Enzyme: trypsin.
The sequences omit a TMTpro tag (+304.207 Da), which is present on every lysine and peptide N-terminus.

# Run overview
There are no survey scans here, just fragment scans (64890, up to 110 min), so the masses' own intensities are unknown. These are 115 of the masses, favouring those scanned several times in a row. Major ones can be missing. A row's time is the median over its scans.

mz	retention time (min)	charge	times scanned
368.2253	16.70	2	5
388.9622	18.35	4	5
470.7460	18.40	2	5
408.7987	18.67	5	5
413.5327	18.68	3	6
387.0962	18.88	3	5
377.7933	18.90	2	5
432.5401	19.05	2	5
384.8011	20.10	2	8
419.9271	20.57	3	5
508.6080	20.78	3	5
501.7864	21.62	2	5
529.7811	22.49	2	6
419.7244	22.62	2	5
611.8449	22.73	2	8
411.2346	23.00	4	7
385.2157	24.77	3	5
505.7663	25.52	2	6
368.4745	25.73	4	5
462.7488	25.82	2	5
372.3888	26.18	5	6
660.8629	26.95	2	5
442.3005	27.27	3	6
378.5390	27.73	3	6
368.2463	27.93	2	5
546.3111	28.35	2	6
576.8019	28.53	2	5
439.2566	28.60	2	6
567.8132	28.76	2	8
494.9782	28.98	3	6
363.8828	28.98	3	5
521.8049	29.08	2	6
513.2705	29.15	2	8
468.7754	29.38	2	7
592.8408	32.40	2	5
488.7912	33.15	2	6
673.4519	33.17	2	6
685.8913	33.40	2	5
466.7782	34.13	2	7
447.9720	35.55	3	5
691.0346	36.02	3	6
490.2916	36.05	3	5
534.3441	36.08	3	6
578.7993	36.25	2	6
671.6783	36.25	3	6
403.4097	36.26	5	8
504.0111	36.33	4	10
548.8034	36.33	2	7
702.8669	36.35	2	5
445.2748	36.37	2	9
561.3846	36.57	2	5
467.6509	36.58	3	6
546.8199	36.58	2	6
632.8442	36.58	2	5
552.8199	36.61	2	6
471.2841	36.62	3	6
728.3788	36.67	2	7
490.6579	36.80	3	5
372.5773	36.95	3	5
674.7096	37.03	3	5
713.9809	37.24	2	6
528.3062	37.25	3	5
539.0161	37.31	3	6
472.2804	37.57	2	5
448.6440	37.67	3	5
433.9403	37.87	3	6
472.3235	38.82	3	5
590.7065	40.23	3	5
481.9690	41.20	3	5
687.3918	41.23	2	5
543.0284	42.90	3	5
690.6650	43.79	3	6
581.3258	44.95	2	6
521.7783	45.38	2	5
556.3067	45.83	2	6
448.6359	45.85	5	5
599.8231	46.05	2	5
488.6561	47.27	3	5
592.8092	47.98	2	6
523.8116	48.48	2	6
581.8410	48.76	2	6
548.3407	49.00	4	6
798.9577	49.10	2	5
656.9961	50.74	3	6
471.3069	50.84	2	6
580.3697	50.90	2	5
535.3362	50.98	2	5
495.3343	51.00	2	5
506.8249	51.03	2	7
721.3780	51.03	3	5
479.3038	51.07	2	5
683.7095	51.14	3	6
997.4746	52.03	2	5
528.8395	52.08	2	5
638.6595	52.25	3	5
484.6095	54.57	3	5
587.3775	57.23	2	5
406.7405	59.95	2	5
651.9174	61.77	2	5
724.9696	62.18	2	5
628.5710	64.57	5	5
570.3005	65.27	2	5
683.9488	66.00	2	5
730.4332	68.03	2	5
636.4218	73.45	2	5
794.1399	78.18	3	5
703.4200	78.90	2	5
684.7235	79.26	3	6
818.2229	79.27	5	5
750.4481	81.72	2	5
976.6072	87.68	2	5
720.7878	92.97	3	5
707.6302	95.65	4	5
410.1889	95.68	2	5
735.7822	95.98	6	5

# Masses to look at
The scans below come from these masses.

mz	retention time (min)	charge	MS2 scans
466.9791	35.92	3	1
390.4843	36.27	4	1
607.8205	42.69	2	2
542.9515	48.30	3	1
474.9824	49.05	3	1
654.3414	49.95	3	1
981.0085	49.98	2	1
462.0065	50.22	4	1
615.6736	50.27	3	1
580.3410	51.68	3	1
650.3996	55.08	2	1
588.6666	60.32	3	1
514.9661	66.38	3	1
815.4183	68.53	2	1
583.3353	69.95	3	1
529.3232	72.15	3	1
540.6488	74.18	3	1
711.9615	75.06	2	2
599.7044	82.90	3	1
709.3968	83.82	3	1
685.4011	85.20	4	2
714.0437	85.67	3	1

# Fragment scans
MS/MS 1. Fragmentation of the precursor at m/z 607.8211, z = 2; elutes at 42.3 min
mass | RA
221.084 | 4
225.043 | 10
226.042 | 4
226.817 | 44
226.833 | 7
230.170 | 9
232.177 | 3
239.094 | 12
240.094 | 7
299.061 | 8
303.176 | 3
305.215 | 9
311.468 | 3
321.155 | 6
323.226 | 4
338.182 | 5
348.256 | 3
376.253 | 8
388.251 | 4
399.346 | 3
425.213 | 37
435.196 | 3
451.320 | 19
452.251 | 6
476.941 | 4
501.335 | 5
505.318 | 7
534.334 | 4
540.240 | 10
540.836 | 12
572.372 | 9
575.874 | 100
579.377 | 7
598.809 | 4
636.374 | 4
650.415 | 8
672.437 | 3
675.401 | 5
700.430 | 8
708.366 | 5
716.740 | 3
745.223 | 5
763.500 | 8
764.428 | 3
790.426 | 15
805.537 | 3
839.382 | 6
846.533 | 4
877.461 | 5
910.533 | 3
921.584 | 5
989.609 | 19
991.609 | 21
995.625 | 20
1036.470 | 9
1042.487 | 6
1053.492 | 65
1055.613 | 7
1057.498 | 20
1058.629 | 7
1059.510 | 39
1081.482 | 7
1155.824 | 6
Assigned peaks:
338.182  y2
425.213  y3
540.240  y4
839.382  y7
376.253  b1
675.401  b4
790.426  b5
877.461  b6
321.155  y2-17
348.256  a1
598.809  prec-18^2+
305.215  intact tag
Best match: ALGEDSYR, good

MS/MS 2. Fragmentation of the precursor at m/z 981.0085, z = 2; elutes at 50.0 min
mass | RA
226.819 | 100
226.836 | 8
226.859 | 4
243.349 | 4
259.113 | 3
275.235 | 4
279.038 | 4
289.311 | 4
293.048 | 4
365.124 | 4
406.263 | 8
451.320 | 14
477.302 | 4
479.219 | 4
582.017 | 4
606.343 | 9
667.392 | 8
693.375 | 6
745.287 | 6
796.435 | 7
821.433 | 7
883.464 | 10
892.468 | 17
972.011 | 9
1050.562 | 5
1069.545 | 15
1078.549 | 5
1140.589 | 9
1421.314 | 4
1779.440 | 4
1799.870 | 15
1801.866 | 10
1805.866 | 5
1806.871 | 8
Assigned peaks:
451.320  y1
667.392  y3
796.435  y4
883.464  y5
1069.545  y6
1140.589  y7
406.263  b1
477.302  b2
606.343  b3
693.375  b4
821.433  b5
892.468  b6
1078.549  b7
972.011  prec-18^2+
Best match: TAESQAWSESEK, firm

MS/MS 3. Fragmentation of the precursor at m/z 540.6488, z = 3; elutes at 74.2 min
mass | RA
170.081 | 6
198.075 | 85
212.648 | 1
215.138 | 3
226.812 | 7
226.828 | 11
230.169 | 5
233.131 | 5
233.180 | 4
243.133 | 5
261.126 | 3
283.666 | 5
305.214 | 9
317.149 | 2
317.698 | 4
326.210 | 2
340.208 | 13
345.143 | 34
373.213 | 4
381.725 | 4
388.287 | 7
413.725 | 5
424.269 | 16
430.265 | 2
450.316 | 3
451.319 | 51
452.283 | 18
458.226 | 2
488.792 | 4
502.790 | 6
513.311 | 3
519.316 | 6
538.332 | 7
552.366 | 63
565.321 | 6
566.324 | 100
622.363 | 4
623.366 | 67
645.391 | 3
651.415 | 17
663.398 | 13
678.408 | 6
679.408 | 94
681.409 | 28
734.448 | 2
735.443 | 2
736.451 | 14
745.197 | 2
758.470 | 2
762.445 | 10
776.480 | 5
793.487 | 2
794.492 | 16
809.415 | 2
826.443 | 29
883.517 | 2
Assigned peaks:
451.319  y1
552.366  y2
681.409  y3
794.492  y4
452.283  b1
566.324  b2
679.408  b3
826.443  b4
663.398  y3-18
776.480  y4-18
762.445  b4-64
809.415  b4-17
538.332  a2
651.415  a3
519.316  prec-64^3+
215.138  int LE-28
233.131  int LM[+15.9949]-28
243.133  int LE
261.126  int LM[+15.9949]
305.214  intact tag
Best match: FNLM[+15.9949]LETK, firm

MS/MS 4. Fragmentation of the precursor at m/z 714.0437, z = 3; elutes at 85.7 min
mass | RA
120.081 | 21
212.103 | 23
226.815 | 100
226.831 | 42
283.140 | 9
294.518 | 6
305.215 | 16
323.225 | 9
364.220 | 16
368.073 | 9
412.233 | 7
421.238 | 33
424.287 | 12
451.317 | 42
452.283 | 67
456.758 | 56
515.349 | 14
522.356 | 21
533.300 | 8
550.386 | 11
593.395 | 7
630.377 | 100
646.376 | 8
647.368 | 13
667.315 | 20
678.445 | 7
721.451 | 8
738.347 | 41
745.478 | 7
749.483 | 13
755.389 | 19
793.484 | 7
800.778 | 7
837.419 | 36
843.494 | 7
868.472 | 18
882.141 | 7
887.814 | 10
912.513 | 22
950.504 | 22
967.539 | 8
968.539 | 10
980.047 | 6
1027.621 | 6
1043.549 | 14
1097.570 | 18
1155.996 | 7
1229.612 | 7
Assigned peaks:
667.315  y5
738.347  y6
837.419  y7
950.504  y8
1097.570  y9
515.349  b2
630.377  b3
912.513  b6
1043.549  b7
283.140  int PNA
120.081  Imm-F
305.215  intact tag
Best match: PIDPNAMFLVATNNYR, firm

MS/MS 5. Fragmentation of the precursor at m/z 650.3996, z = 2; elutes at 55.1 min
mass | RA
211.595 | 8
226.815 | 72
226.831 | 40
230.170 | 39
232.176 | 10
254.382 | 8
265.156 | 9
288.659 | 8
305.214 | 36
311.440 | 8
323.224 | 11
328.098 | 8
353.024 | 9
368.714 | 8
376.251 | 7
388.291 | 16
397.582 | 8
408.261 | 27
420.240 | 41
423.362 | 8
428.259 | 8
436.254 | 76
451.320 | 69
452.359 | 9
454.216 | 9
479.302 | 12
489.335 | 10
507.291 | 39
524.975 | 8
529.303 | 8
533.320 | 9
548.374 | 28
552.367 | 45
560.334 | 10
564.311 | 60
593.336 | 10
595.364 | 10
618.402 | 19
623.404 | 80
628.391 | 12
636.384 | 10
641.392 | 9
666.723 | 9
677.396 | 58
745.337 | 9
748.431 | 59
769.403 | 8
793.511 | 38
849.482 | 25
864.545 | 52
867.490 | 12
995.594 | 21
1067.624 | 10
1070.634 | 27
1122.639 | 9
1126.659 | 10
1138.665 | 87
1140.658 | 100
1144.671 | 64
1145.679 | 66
Assigned peaks:
451.320  y1
552.367  y2
623.404  y3
793.511  y5
864.545  y6
436.254  b1
507.291  b2
564.311  b3
677.396  b4
748.431  b5
849.482  b6
408.261  a1
479.302  a2
641.392  prec-18^2+
305.214  intact tag
Best match: MAGIATK, firm

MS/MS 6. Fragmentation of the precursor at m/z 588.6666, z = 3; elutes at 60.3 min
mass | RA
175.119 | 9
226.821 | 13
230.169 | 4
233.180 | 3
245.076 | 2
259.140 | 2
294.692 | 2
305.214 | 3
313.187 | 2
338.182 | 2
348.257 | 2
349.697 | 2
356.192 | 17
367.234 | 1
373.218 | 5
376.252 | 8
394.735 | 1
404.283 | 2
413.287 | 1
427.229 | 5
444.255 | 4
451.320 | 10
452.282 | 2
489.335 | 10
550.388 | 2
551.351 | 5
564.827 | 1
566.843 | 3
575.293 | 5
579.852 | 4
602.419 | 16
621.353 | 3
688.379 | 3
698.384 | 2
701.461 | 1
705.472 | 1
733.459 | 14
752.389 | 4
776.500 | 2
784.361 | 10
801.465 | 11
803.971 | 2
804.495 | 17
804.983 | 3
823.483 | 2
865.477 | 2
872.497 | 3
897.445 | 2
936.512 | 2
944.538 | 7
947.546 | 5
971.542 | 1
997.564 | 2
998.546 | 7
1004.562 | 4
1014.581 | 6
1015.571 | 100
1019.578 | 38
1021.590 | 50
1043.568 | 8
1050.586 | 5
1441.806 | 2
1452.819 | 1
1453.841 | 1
Assigned peaks: no assignments
Best match: no peptide assigned

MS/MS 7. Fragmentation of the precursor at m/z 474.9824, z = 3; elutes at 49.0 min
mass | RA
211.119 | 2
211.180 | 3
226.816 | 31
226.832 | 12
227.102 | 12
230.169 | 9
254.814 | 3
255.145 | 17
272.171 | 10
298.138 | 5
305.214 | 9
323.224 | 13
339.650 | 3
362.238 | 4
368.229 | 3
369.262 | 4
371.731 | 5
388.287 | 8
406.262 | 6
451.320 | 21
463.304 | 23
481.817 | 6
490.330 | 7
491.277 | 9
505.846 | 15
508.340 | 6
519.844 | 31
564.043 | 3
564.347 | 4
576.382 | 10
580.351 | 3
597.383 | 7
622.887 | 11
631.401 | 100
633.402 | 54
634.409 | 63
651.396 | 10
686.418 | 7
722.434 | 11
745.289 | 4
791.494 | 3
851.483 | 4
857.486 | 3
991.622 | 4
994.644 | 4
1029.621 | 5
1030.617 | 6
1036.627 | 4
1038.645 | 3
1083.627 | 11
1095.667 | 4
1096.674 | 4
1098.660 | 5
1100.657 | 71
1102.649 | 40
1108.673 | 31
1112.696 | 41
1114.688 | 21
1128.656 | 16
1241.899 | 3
Assigned peaks:
272.171  y2
686.418  y6
369.262  b1^2+
463.304  b3^2+
519.844  b4^2+
576.382  b5^2+
255.145  y2-17
368.229  y3-17
305.214  intact tag
Best match: KSTILPR, tentative or KSTLLPR, speculative
I/L variants: identical fragment masses.

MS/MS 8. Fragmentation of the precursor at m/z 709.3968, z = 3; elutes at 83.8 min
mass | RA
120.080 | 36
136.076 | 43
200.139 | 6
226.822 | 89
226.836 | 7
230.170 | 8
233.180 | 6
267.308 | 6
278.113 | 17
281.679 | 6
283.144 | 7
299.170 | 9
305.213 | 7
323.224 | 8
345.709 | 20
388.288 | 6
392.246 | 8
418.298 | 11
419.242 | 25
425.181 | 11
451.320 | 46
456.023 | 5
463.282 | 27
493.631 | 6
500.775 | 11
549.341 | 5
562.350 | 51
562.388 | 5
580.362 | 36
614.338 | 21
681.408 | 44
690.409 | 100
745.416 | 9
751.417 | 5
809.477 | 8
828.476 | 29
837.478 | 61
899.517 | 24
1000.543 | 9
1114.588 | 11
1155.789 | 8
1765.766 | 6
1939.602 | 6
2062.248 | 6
Assigned peaks:
451.320  y1
580.362  y2
681.408  y3
828.476  y4
899.517  y5
392.246  b1
463.282  b2
562.350  b3
690.409  b4
837.478  b5
1000.543  b6
1114.588  b7
281.679  y2-18^2+
809.477  a5
278.113  int YN
299.170  int AVQ
425.181  int FYN
120.080  Imm-F
136.076  Imm-Y
305.213  intact tag
Best match: SAVQFYNLAFTEK, firm

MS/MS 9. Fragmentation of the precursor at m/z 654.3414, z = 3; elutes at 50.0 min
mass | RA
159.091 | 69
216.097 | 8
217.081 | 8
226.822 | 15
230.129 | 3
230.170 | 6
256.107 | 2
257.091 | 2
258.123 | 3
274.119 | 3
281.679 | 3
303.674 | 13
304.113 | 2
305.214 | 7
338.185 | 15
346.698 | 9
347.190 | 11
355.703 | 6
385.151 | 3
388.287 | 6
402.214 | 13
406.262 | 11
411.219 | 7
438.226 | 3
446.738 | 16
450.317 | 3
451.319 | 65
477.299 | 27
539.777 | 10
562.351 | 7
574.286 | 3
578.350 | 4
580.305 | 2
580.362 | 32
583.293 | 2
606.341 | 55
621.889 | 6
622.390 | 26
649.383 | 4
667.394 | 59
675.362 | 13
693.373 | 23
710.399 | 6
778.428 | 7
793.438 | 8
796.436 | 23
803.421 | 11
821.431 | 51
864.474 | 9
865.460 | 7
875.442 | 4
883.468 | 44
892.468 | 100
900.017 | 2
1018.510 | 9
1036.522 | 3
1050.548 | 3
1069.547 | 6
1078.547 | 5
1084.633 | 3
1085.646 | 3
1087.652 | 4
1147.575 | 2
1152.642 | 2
The same neutral mass as scan 2, in a different charge state and at about the same time. Recurring here: scan 2's b5, b6, b7, y1, y3, y4, y5 and y6.
Assigned peaks:
451.319  y1
580.362  y2
667.394  y3
796.436  y4
883.468  y5
1069.547  y6
406.262  b1
477.299  b2
606.341  b3
693.373  b4
821.431  b5
892.468  b6
1078.547  b7
562.351  y2-18
281.679  y2-18^2+
649.383  y3-18
778.428  y4-18
865.460  y5-18
675.362  b4-18
803.421  b5-18
875.442  b6-17
1147.575  b8-18
578.350  a3
793.438  a5
864.474  a6
1050.548  a7
216.097  int SQ
217.081  int ES
230.129  int AW-28
256.107  int WS-18
258.123  int AW
274.119  int WS
304.113  int SES
159.091  Imm-W
305.214  intact tag
Best match: TAESQAWSESEK, firm

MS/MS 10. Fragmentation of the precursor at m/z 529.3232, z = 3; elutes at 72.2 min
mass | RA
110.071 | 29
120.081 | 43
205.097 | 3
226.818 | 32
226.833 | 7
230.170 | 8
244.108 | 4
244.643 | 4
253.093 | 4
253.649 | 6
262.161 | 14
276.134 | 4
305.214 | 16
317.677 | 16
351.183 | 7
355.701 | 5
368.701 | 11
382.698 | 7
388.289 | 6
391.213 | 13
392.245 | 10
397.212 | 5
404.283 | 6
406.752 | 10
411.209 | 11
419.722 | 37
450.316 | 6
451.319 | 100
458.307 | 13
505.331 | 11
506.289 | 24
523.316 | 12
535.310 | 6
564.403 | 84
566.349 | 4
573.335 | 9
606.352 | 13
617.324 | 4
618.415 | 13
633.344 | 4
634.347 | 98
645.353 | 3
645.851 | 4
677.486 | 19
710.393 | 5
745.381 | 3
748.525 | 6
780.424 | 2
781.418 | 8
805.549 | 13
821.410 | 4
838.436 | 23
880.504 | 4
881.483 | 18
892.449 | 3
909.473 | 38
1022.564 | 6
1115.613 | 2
Assigned peaks:
451.319  y1
564.403  y2
677.486  y3
748.525  y4
805.549  y5
392.245  b1
506.289  b2
634.347  b3
781.418  b4
838.436  b5
909.473  b6
1022.564  b7
617.324  b3-17
821.410  b5-17
892.449  b6-17
606.352  a3
881.483  a6
523.316  prec-18^3+
205.097  int FG
276.134  int QF
120.081  Imm-F
305.214  intact tag
Best match: SNQFGALLK, firm

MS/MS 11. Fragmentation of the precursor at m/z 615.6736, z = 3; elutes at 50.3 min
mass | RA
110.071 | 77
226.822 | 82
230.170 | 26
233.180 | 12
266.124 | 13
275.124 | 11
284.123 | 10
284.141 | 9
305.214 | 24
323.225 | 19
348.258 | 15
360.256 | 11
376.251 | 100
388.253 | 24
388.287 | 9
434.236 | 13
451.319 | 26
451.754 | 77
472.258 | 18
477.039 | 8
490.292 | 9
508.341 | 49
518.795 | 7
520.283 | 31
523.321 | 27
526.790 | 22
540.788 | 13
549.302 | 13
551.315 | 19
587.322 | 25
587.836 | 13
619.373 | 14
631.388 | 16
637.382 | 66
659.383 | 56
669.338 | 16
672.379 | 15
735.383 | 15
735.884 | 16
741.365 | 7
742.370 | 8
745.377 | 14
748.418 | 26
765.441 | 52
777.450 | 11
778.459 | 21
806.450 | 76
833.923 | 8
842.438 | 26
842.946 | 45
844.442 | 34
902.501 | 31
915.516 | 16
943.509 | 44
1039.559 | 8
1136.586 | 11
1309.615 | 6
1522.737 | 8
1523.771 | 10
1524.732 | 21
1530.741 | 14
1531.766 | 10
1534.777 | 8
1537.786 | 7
Assigned peaks:
451.319  y1
508.341  y2
637.382  y3
765.441  y4
902.501  y5
451.754  y5^2+
1039.559  y6
520.283  y6^2+
735.383  y9^2+
376.251  b1
659.383  b3
806.450  b4
943.509  b5
472.258  b5^2+
540.788  b6^2+
669.338  b8^2+
619.373  y3-18
748.418  y4-17
348.258  a1
631.388  a3
778.459  a4
915.516  a5
266.124  int HQ
275.124  int HH
284.141  int PW
110.071  Imm-H
305.214  intact tag
735.884  y9^2+ isotope
Best match: APWFHHQEGK, firm

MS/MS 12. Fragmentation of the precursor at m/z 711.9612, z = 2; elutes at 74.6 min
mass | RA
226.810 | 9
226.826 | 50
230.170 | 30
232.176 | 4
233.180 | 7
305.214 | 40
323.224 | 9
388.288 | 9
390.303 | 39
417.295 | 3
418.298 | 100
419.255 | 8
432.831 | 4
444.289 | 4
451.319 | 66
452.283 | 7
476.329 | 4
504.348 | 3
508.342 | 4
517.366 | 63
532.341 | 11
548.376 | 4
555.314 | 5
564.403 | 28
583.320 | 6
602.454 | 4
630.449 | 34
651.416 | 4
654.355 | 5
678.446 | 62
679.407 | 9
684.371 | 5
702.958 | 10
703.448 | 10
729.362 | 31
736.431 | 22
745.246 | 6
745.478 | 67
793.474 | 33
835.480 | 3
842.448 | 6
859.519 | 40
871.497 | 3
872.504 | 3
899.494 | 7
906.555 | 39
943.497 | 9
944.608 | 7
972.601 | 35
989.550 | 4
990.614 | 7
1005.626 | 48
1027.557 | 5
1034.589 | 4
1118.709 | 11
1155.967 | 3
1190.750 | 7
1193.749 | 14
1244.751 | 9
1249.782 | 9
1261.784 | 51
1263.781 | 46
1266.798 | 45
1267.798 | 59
Assigned peaks:
451.319  y1
564.403  y2
678.446  y3
793.474  y4
906.555  y5
1005.626  y6
418.298  b1
517.366  b2
630.449  b3
745.478  b4
859.519  b5
972.601  b6
390.303  a1
602.454  a3
944.608  a6
702.958  prec-18^2+
703.448  prec-17^2+
305.214  intact tag
Best match: IVLDNLK, fair or LVLDNLK, speculative
I/L variants: identical fragment masses.

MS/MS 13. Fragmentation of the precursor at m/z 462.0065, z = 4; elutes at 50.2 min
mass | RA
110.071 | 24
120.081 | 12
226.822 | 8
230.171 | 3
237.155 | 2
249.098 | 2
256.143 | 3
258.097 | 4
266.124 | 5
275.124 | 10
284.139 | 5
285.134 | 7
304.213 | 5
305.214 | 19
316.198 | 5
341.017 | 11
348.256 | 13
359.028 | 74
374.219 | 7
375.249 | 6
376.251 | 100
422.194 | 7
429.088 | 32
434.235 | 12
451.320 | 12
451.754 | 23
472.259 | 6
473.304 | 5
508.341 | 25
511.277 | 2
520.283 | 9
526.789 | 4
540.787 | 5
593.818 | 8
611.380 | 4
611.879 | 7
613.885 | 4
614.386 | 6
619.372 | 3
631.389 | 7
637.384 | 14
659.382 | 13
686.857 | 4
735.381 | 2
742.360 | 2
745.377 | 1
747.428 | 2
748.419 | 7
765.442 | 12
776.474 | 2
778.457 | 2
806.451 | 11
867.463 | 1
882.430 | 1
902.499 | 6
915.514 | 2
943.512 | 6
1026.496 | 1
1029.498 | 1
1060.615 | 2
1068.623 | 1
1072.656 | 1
The same neutral mass as scan 11, at another charge and at about the same time. Recurring here: that scan's y1, y2, y3, y4, y5, y5^2+, y6^2+ and y9^2+.
Assigned peaks:
451.320  y1
508.341  y2
637.384  y3
765.442  y4
902.499  y5
451.754  y5^2+
520.283  y6^2+
593.818  y7^2+
686.857  y8^2+
735.381  y9^2+
376.251  b1
473.304  b2
659.382  b3
806.451  b4
943.512  b5
472.259  b5^2+
540.787  b6^2+
619.372  y3-18
747.428  y4-18
748.419  y4-17
374.219  y4-18^2+
511.277  y6-18^2+
348.256  a1
631.389  a3
778.457  a4
915.514  a5
256.143  int PW-28
266.124  int HQ
275.124  int HH
284.139  int PW
285.134  int FH
422.194  int FHH
110.071  Imm-H
120.081  Imm-F
305.214  intact tag
Best match: APWFHHQEGK, firm

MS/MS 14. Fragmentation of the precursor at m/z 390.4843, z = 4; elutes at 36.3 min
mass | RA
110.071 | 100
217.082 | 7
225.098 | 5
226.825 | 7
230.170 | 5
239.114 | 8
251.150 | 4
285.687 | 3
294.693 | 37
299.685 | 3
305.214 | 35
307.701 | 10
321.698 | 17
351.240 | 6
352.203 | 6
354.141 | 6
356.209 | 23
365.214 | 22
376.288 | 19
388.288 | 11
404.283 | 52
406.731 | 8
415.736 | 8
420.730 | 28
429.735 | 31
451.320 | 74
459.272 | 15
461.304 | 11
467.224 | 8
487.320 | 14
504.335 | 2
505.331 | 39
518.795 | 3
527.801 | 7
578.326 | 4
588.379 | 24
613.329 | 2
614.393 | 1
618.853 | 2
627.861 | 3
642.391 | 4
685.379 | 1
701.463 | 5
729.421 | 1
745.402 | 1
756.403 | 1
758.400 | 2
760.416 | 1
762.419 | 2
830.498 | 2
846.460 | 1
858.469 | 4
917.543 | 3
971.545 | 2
Assigned peaks:
451.320  y1
588.379  y2
294.693  y2^2+
701.463  y3
830.498  y4
917.543  y5
459.272  y5^2+
527.801  y6^2+
352.203  y6^3+
578.326  y7^2+
404.283  b1
505.331  b2
642.391  b3
321.698  b3^2+
729.421  b4
365.214  b4^2+
858.469  b5
429.735  b5^2+
971.545  b6
518.795  y6-18^2+
487.320  b2-18
356.209  b4-18^2+
420.730  b5-18^2+
376.288  a1
614.393  a3
217.082  int SE
225.098  int HS
239.114  int TH
251.150  int IH
354.141  int HSE
467.224  int HSEI
110.071  Imm-H
305.214  intact tag
Best match: VTHSEIHK, tentative or VTHSELHK, tentative
I/L variants: identical fragment masses.

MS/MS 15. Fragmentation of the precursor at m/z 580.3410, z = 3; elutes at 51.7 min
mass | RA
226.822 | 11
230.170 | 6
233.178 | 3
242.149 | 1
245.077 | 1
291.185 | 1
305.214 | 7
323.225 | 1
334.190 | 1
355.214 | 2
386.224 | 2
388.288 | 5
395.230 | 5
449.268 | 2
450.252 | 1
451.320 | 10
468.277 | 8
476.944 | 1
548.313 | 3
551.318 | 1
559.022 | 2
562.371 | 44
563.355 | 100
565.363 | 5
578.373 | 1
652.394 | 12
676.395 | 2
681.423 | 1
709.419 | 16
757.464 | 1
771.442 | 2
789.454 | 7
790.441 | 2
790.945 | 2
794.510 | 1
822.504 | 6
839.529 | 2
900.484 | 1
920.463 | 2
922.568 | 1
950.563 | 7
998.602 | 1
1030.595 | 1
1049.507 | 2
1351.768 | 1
Assigned peaks:
451.320  y1
565.363  y2
652.394  y3
789.454  y4
395.230  y4^2+
1030.595  y6
468.277  b1
709.419  b3
822.504  b4
950.563  b5
771.442  y4-18
386.224  y4-18^2+
900.484  y5-17
450.252  y5-18^2+
563.355  b2-18
681.423  a3
794.510  a4
922.568  a5
242.149  int LQ
305.214  intact tag
Best match: YLQLQHSNK, firm

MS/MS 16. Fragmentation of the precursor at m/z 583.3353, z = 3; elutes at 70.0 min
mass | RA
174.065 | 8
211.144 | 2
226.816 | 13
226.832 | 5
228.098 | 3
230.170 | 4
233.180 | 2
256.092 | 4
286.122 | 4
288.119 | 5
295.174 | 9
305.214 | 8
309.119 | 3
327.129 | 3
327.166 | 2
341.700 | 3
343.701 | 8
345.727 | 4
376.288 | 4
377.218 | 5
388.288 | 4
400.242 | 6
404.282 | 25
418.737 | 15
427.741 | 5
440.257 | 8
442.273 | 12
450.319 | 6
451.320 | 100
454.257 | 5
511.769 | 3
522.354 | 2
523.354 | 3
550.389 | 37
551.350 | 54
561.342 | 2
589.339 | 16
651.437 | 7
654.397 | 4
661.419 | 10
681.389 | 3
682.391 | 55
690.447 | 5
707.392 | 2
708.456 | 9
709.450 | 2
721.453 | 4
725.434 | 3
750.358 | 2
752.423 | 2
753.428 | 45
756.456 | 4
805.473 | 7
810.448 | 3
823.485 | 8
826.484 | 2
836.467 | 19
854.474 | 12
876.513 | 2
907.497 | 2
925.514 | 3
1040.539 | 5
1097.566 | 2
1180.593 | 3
Assigned peaks:
451.320  y1
550.389  y2
651.437  y3
708.456  y4
823.485  y5
404.282  b1
551.350  b2
682.391  b3
753.428  b4
854.474  b5
925.514  b6
1040.539  b7
1097.566  b8
690.447  y4-18
345.727  y4-18^2+
805.473  y5-18
876.513  y6-18
836.467  b5-18
907.497  b6-18
1180.593  b9-18
376.288  a1
523.354  a2
654.397  a3
725.434  a4
826.484  a5
288.119  int TAN[+0.9840]
305.214  intact tag
Best match: VFMATAN[+0.9840]GTVK, firm

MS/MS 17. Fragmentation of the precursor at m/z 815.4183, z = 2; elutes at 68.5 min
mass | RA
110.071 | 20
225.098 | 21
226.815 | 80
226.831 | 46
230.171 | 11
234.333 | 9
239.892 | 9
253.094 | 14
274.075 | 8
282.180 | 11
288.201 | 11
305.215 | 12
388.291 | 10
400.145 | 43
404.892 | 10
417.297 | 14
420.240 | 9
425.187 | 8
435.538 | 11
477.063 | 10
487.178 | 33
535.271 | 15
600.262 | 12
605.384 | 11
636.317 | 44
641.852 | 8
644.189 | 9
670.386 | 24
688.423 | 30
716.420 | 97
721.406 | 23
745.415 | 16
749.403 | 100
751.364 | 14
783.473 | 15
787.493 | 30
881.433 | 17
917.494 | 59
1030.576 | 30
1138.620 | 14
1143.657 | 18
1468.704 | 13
Assigned peaks:
400.145  y3
487.178  y4
600.262  y5
881.433  y8
420.240  b1
535.271  b2
636.317  b3
749.403  b4
917.494  b6
1030.576  b7
1143.657  b8
721.406  a4
225.098  int SH
253.094  int HD
282.180  int IPA
110.071  Imm-H
305.215  intact tag
Best match: DDTIPAIISHDE, firm

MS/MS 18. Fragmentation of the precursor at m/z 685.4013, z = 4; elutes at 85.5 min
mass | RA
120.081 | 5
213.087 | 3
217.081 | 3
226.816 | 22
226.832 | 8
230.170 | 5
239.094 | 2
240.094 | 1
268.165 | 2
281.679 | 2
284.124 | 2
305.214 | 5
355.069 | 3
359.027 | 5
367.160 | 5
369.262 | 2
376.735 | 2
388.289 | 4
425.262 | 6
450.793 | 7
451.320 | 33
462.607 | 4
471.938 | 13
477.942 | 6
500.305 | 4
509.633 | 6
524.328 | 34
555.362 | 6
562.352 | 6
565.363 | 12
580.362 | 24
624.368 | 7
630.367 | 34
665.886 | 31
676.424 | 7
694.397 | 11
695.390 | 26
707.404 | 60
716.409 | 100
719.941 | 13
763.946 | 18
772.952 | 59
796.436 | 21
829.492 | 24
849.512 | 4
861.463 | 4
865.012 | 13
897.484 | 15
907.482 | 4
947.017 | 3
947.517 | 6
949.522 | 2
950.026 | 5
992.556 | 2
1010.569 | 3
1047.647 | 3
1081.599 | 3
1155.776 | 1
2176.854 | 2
Assigned peaks:
451.320  y1
580.362  y2
695.390  y3
796.436  y4
897.484  y5
1010.569  y6
1081.599  y7
369.262  b1^2+
450.793  b2^2+
1047.647  b3
524.328  b3^2+
630.367  b5^2+
665.886  b6^2+
716.409  b7^2+
772.952  b8^2+
829.492  b9^2+
865.012  b10^2+
562.352  y2-18
281.679  y2-18^2+
992.556  y6-18
707.404  b7-18^2+
763.946  b8-18^2+
213.087  int PD
217.081  int TN[+0.9840]
284.124  int PDA
120.081  Imm-F
305.214  intact tag
Best match: KYFPDATILALTTN[+0.9840]EK, firm

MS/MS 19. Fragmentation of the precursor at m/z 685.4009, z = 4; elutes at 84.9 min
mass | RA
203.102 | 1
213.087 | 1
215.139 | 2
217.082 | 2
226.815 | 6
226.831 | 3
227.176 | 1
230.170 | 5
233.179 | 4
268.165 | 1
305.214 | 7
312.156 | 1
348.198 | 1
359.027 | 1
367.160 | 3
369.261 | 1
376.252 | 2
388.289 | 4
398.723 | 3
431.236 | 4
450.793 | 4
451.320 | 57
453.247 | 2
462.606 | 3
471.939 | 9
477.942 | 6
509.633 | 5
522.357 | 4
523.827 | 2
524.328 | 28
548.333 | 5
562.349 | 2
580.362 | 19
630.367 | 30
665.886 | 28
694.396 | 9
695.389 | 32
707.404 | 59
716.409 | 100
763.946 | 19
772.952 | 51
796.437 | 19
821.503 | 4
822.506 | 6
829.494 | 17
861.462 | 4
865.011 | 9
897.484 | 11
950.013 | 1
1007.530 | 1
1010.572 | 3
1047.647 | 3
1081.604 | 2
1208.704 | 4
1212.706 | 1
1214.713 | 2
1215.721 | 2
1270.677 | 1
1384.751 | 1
Same precursor as scan 18. Shared peaks include scan 18's b10^2+, y1, y2, y3, y4, y5, y6 and y7.
Assigned peaks:
451.320  y1
580.362  y2
695.389  y3
348.198  y3^2+
796.437  y4
398.723  y4^2+
897.484  y5
1010.572  y6
1081.604  y7
369.261  b1^2+
450.793  b2^2+
1047.647  b3
524.328  b3^2+
630.367  b5^2+
665.886  b6^2+
716.409  b7^2+
772.952  b8^2+
829.494  b9^2+
865.011  b10^2+
562.349  y2-18
707.404  b7-18^2+
763.946  b8-18^2+
203.102  int TT
213.087  int PD
215.139  int TI
217.082  int TN[+0.9840]
227.176  int IL
305.214  intact tag
Best match: KYFPDATILALTTN[+0.9840]EK, firm

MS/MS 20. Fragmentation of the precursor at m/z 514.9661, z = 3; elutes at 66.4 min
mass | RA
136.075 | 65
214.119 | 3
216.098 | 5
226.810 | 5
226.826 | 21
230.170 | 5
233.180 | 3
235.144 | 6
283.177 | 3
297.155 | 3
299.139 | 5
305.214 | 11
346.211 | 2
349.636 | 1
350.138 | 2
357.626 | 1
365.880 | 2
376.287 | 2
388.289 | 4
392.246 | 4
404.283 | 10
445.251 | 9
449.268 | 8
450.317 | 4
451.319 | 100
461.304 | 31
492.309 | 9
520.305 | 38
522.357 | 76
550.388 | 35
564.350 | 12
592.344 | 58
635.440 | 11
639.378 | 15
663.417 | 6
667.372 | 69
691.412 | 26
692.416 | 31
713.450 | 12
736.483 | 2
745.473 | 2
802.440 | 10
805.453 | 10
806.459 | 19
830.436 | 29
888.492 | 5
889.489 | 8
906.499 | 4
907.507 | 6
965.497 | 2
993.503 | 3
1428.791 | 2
Assigned peaks:
451.319  y1
550.388  y2
713.450  y3
392.246  b1
449.268  b2
520.305  b3
667.372  b4
830.436  b5
993.503  b6
492.309  a3
639.378  a4
802.440  a5
136.075  Imm-Y
305.214  intact tag
Best match: SGAFYYVK, firm
Probable second peptide in the scan: VGMVNTLAK [z=3] - b2 461.304, y2 522.357, b3 592.344, y3 635.440, b4 691.412, y4 736.483, b5 805.453, b6 906.499

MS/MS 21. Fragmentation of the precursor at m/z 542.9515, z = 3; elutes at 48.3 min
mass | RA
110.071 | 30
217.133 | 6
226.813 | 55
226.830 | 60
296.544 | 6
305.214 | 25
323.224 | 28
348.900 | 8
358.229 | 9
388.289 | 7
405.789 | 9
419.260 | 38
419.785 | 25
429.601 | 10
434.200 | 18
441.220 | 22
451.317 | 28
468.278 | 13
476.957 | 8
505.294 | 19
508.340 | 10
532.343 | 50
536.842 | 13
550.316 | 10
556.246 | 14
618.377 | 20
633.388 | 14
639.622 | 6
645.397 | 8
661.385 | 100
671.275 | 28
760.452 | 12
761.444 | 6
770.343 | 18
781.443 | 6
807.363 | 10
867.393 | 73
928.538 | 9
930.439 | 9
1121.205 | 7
Assigned peaks:
441.220  y3
556.246  y4
671.275  y5
770.343  y6
867.393  y7
434.200  y7^2+
419.260  b1
532.343  b2
661.385  b3
760.452  b4
633.388  a3
110.071  Imm-H
305.214  intact tag
Best match: NLEVPVDDHER, firm

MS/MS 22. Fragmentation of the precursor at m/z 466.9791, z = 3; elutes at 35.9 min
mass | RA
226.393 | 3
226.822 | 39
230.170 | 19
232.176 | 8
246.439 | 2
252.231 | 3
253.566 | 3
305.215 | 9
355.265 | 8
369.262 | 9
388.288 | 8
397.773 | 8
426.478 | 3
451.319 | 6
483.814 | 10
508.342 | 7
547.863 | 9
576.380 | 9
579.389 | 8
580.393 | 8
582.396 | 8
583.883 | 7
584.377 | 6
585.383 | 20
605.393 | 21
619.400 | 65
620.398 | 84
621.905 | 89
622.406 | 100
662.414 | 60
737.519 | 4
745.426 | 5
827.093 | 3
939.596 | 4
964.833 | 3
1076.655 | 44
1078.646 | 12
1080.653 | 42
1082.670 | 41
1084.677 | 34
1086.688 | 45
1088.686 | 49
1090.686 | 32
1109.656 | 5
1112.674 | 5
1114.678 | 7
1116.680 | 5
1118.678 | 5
Assigned peaks: no assignments
Best match: no peptide assigned

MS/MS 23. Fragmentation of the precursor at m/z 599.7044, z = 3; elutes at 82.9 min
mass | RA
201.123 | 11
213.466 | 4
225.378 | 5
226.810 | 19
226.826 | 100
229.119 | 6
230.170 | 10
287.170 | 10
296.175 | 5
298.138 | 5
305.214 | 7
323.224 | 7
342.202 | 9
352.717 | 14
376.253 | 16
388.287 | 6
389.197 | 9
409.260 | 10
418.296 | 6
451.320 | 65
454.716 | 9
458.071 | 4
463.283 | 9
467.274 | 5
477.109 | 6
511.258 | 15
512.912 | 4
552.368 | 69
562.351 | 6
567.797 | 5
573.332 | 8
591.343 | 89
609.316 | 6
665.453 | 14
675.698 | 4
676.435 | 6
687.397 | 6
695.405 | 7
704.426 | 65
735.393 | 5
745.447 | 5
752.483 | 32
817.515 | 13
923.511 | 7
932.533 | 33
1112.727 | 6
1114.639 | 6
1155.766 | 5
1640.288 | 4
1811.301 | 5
Assigned peaks:
451.320  y1
552.368  y2
665.453  y3
752.483  y4
376.253  b1
463.283  b2
591.343  b3
704.426  b4
817.515  b5
932.533  b6
573.332  b3-18
687.397  b4-17
1114.639  b8-18
676.435  a4
201.123  int IS
229.119  int LD
342.202  int LLD
305.214  intact tag
Best match: ASQLLDISLTK, firm

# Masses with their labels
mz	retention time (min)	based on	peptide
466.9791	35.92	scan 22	no label
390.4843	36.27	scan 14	VTHSEIHK (I or L uncertain)
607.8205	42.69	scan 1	ALGEDSYR
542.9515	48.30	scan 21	NLEVPVDDHER
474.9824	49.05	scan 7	KSTILPR (I or L uncertain)
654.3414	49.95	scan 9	TAESQAWSESEK
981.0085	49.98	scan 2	TAESQAWSESEK
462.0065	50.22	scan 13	APWFHHQEGK
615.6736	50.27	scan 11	APWFHHQEGK
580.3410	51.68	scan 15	YLQLQHSNK
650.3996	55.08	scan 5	MAGIATK
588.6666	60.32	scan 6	no label
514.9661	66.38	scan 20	SGAFYYVK
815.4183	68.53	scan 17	DDTIPAIISHDE
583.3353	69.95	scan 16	VFMATAN[+0.9840]GTVK
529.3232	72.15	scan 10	SNQFGALLK
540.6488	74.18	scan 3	FNLM[+15.9949]LETK
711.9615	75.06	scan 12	IVLDNLK (I or L uncertain)
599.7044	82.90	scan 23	ASQLLDISLTK
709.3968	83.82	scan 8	SAVQFYNLAFTEK
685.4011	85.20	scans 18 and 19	KYFPDATILALTTN[+0.9840]EK
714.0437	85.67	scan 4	PIDPNAMFLVATNNYR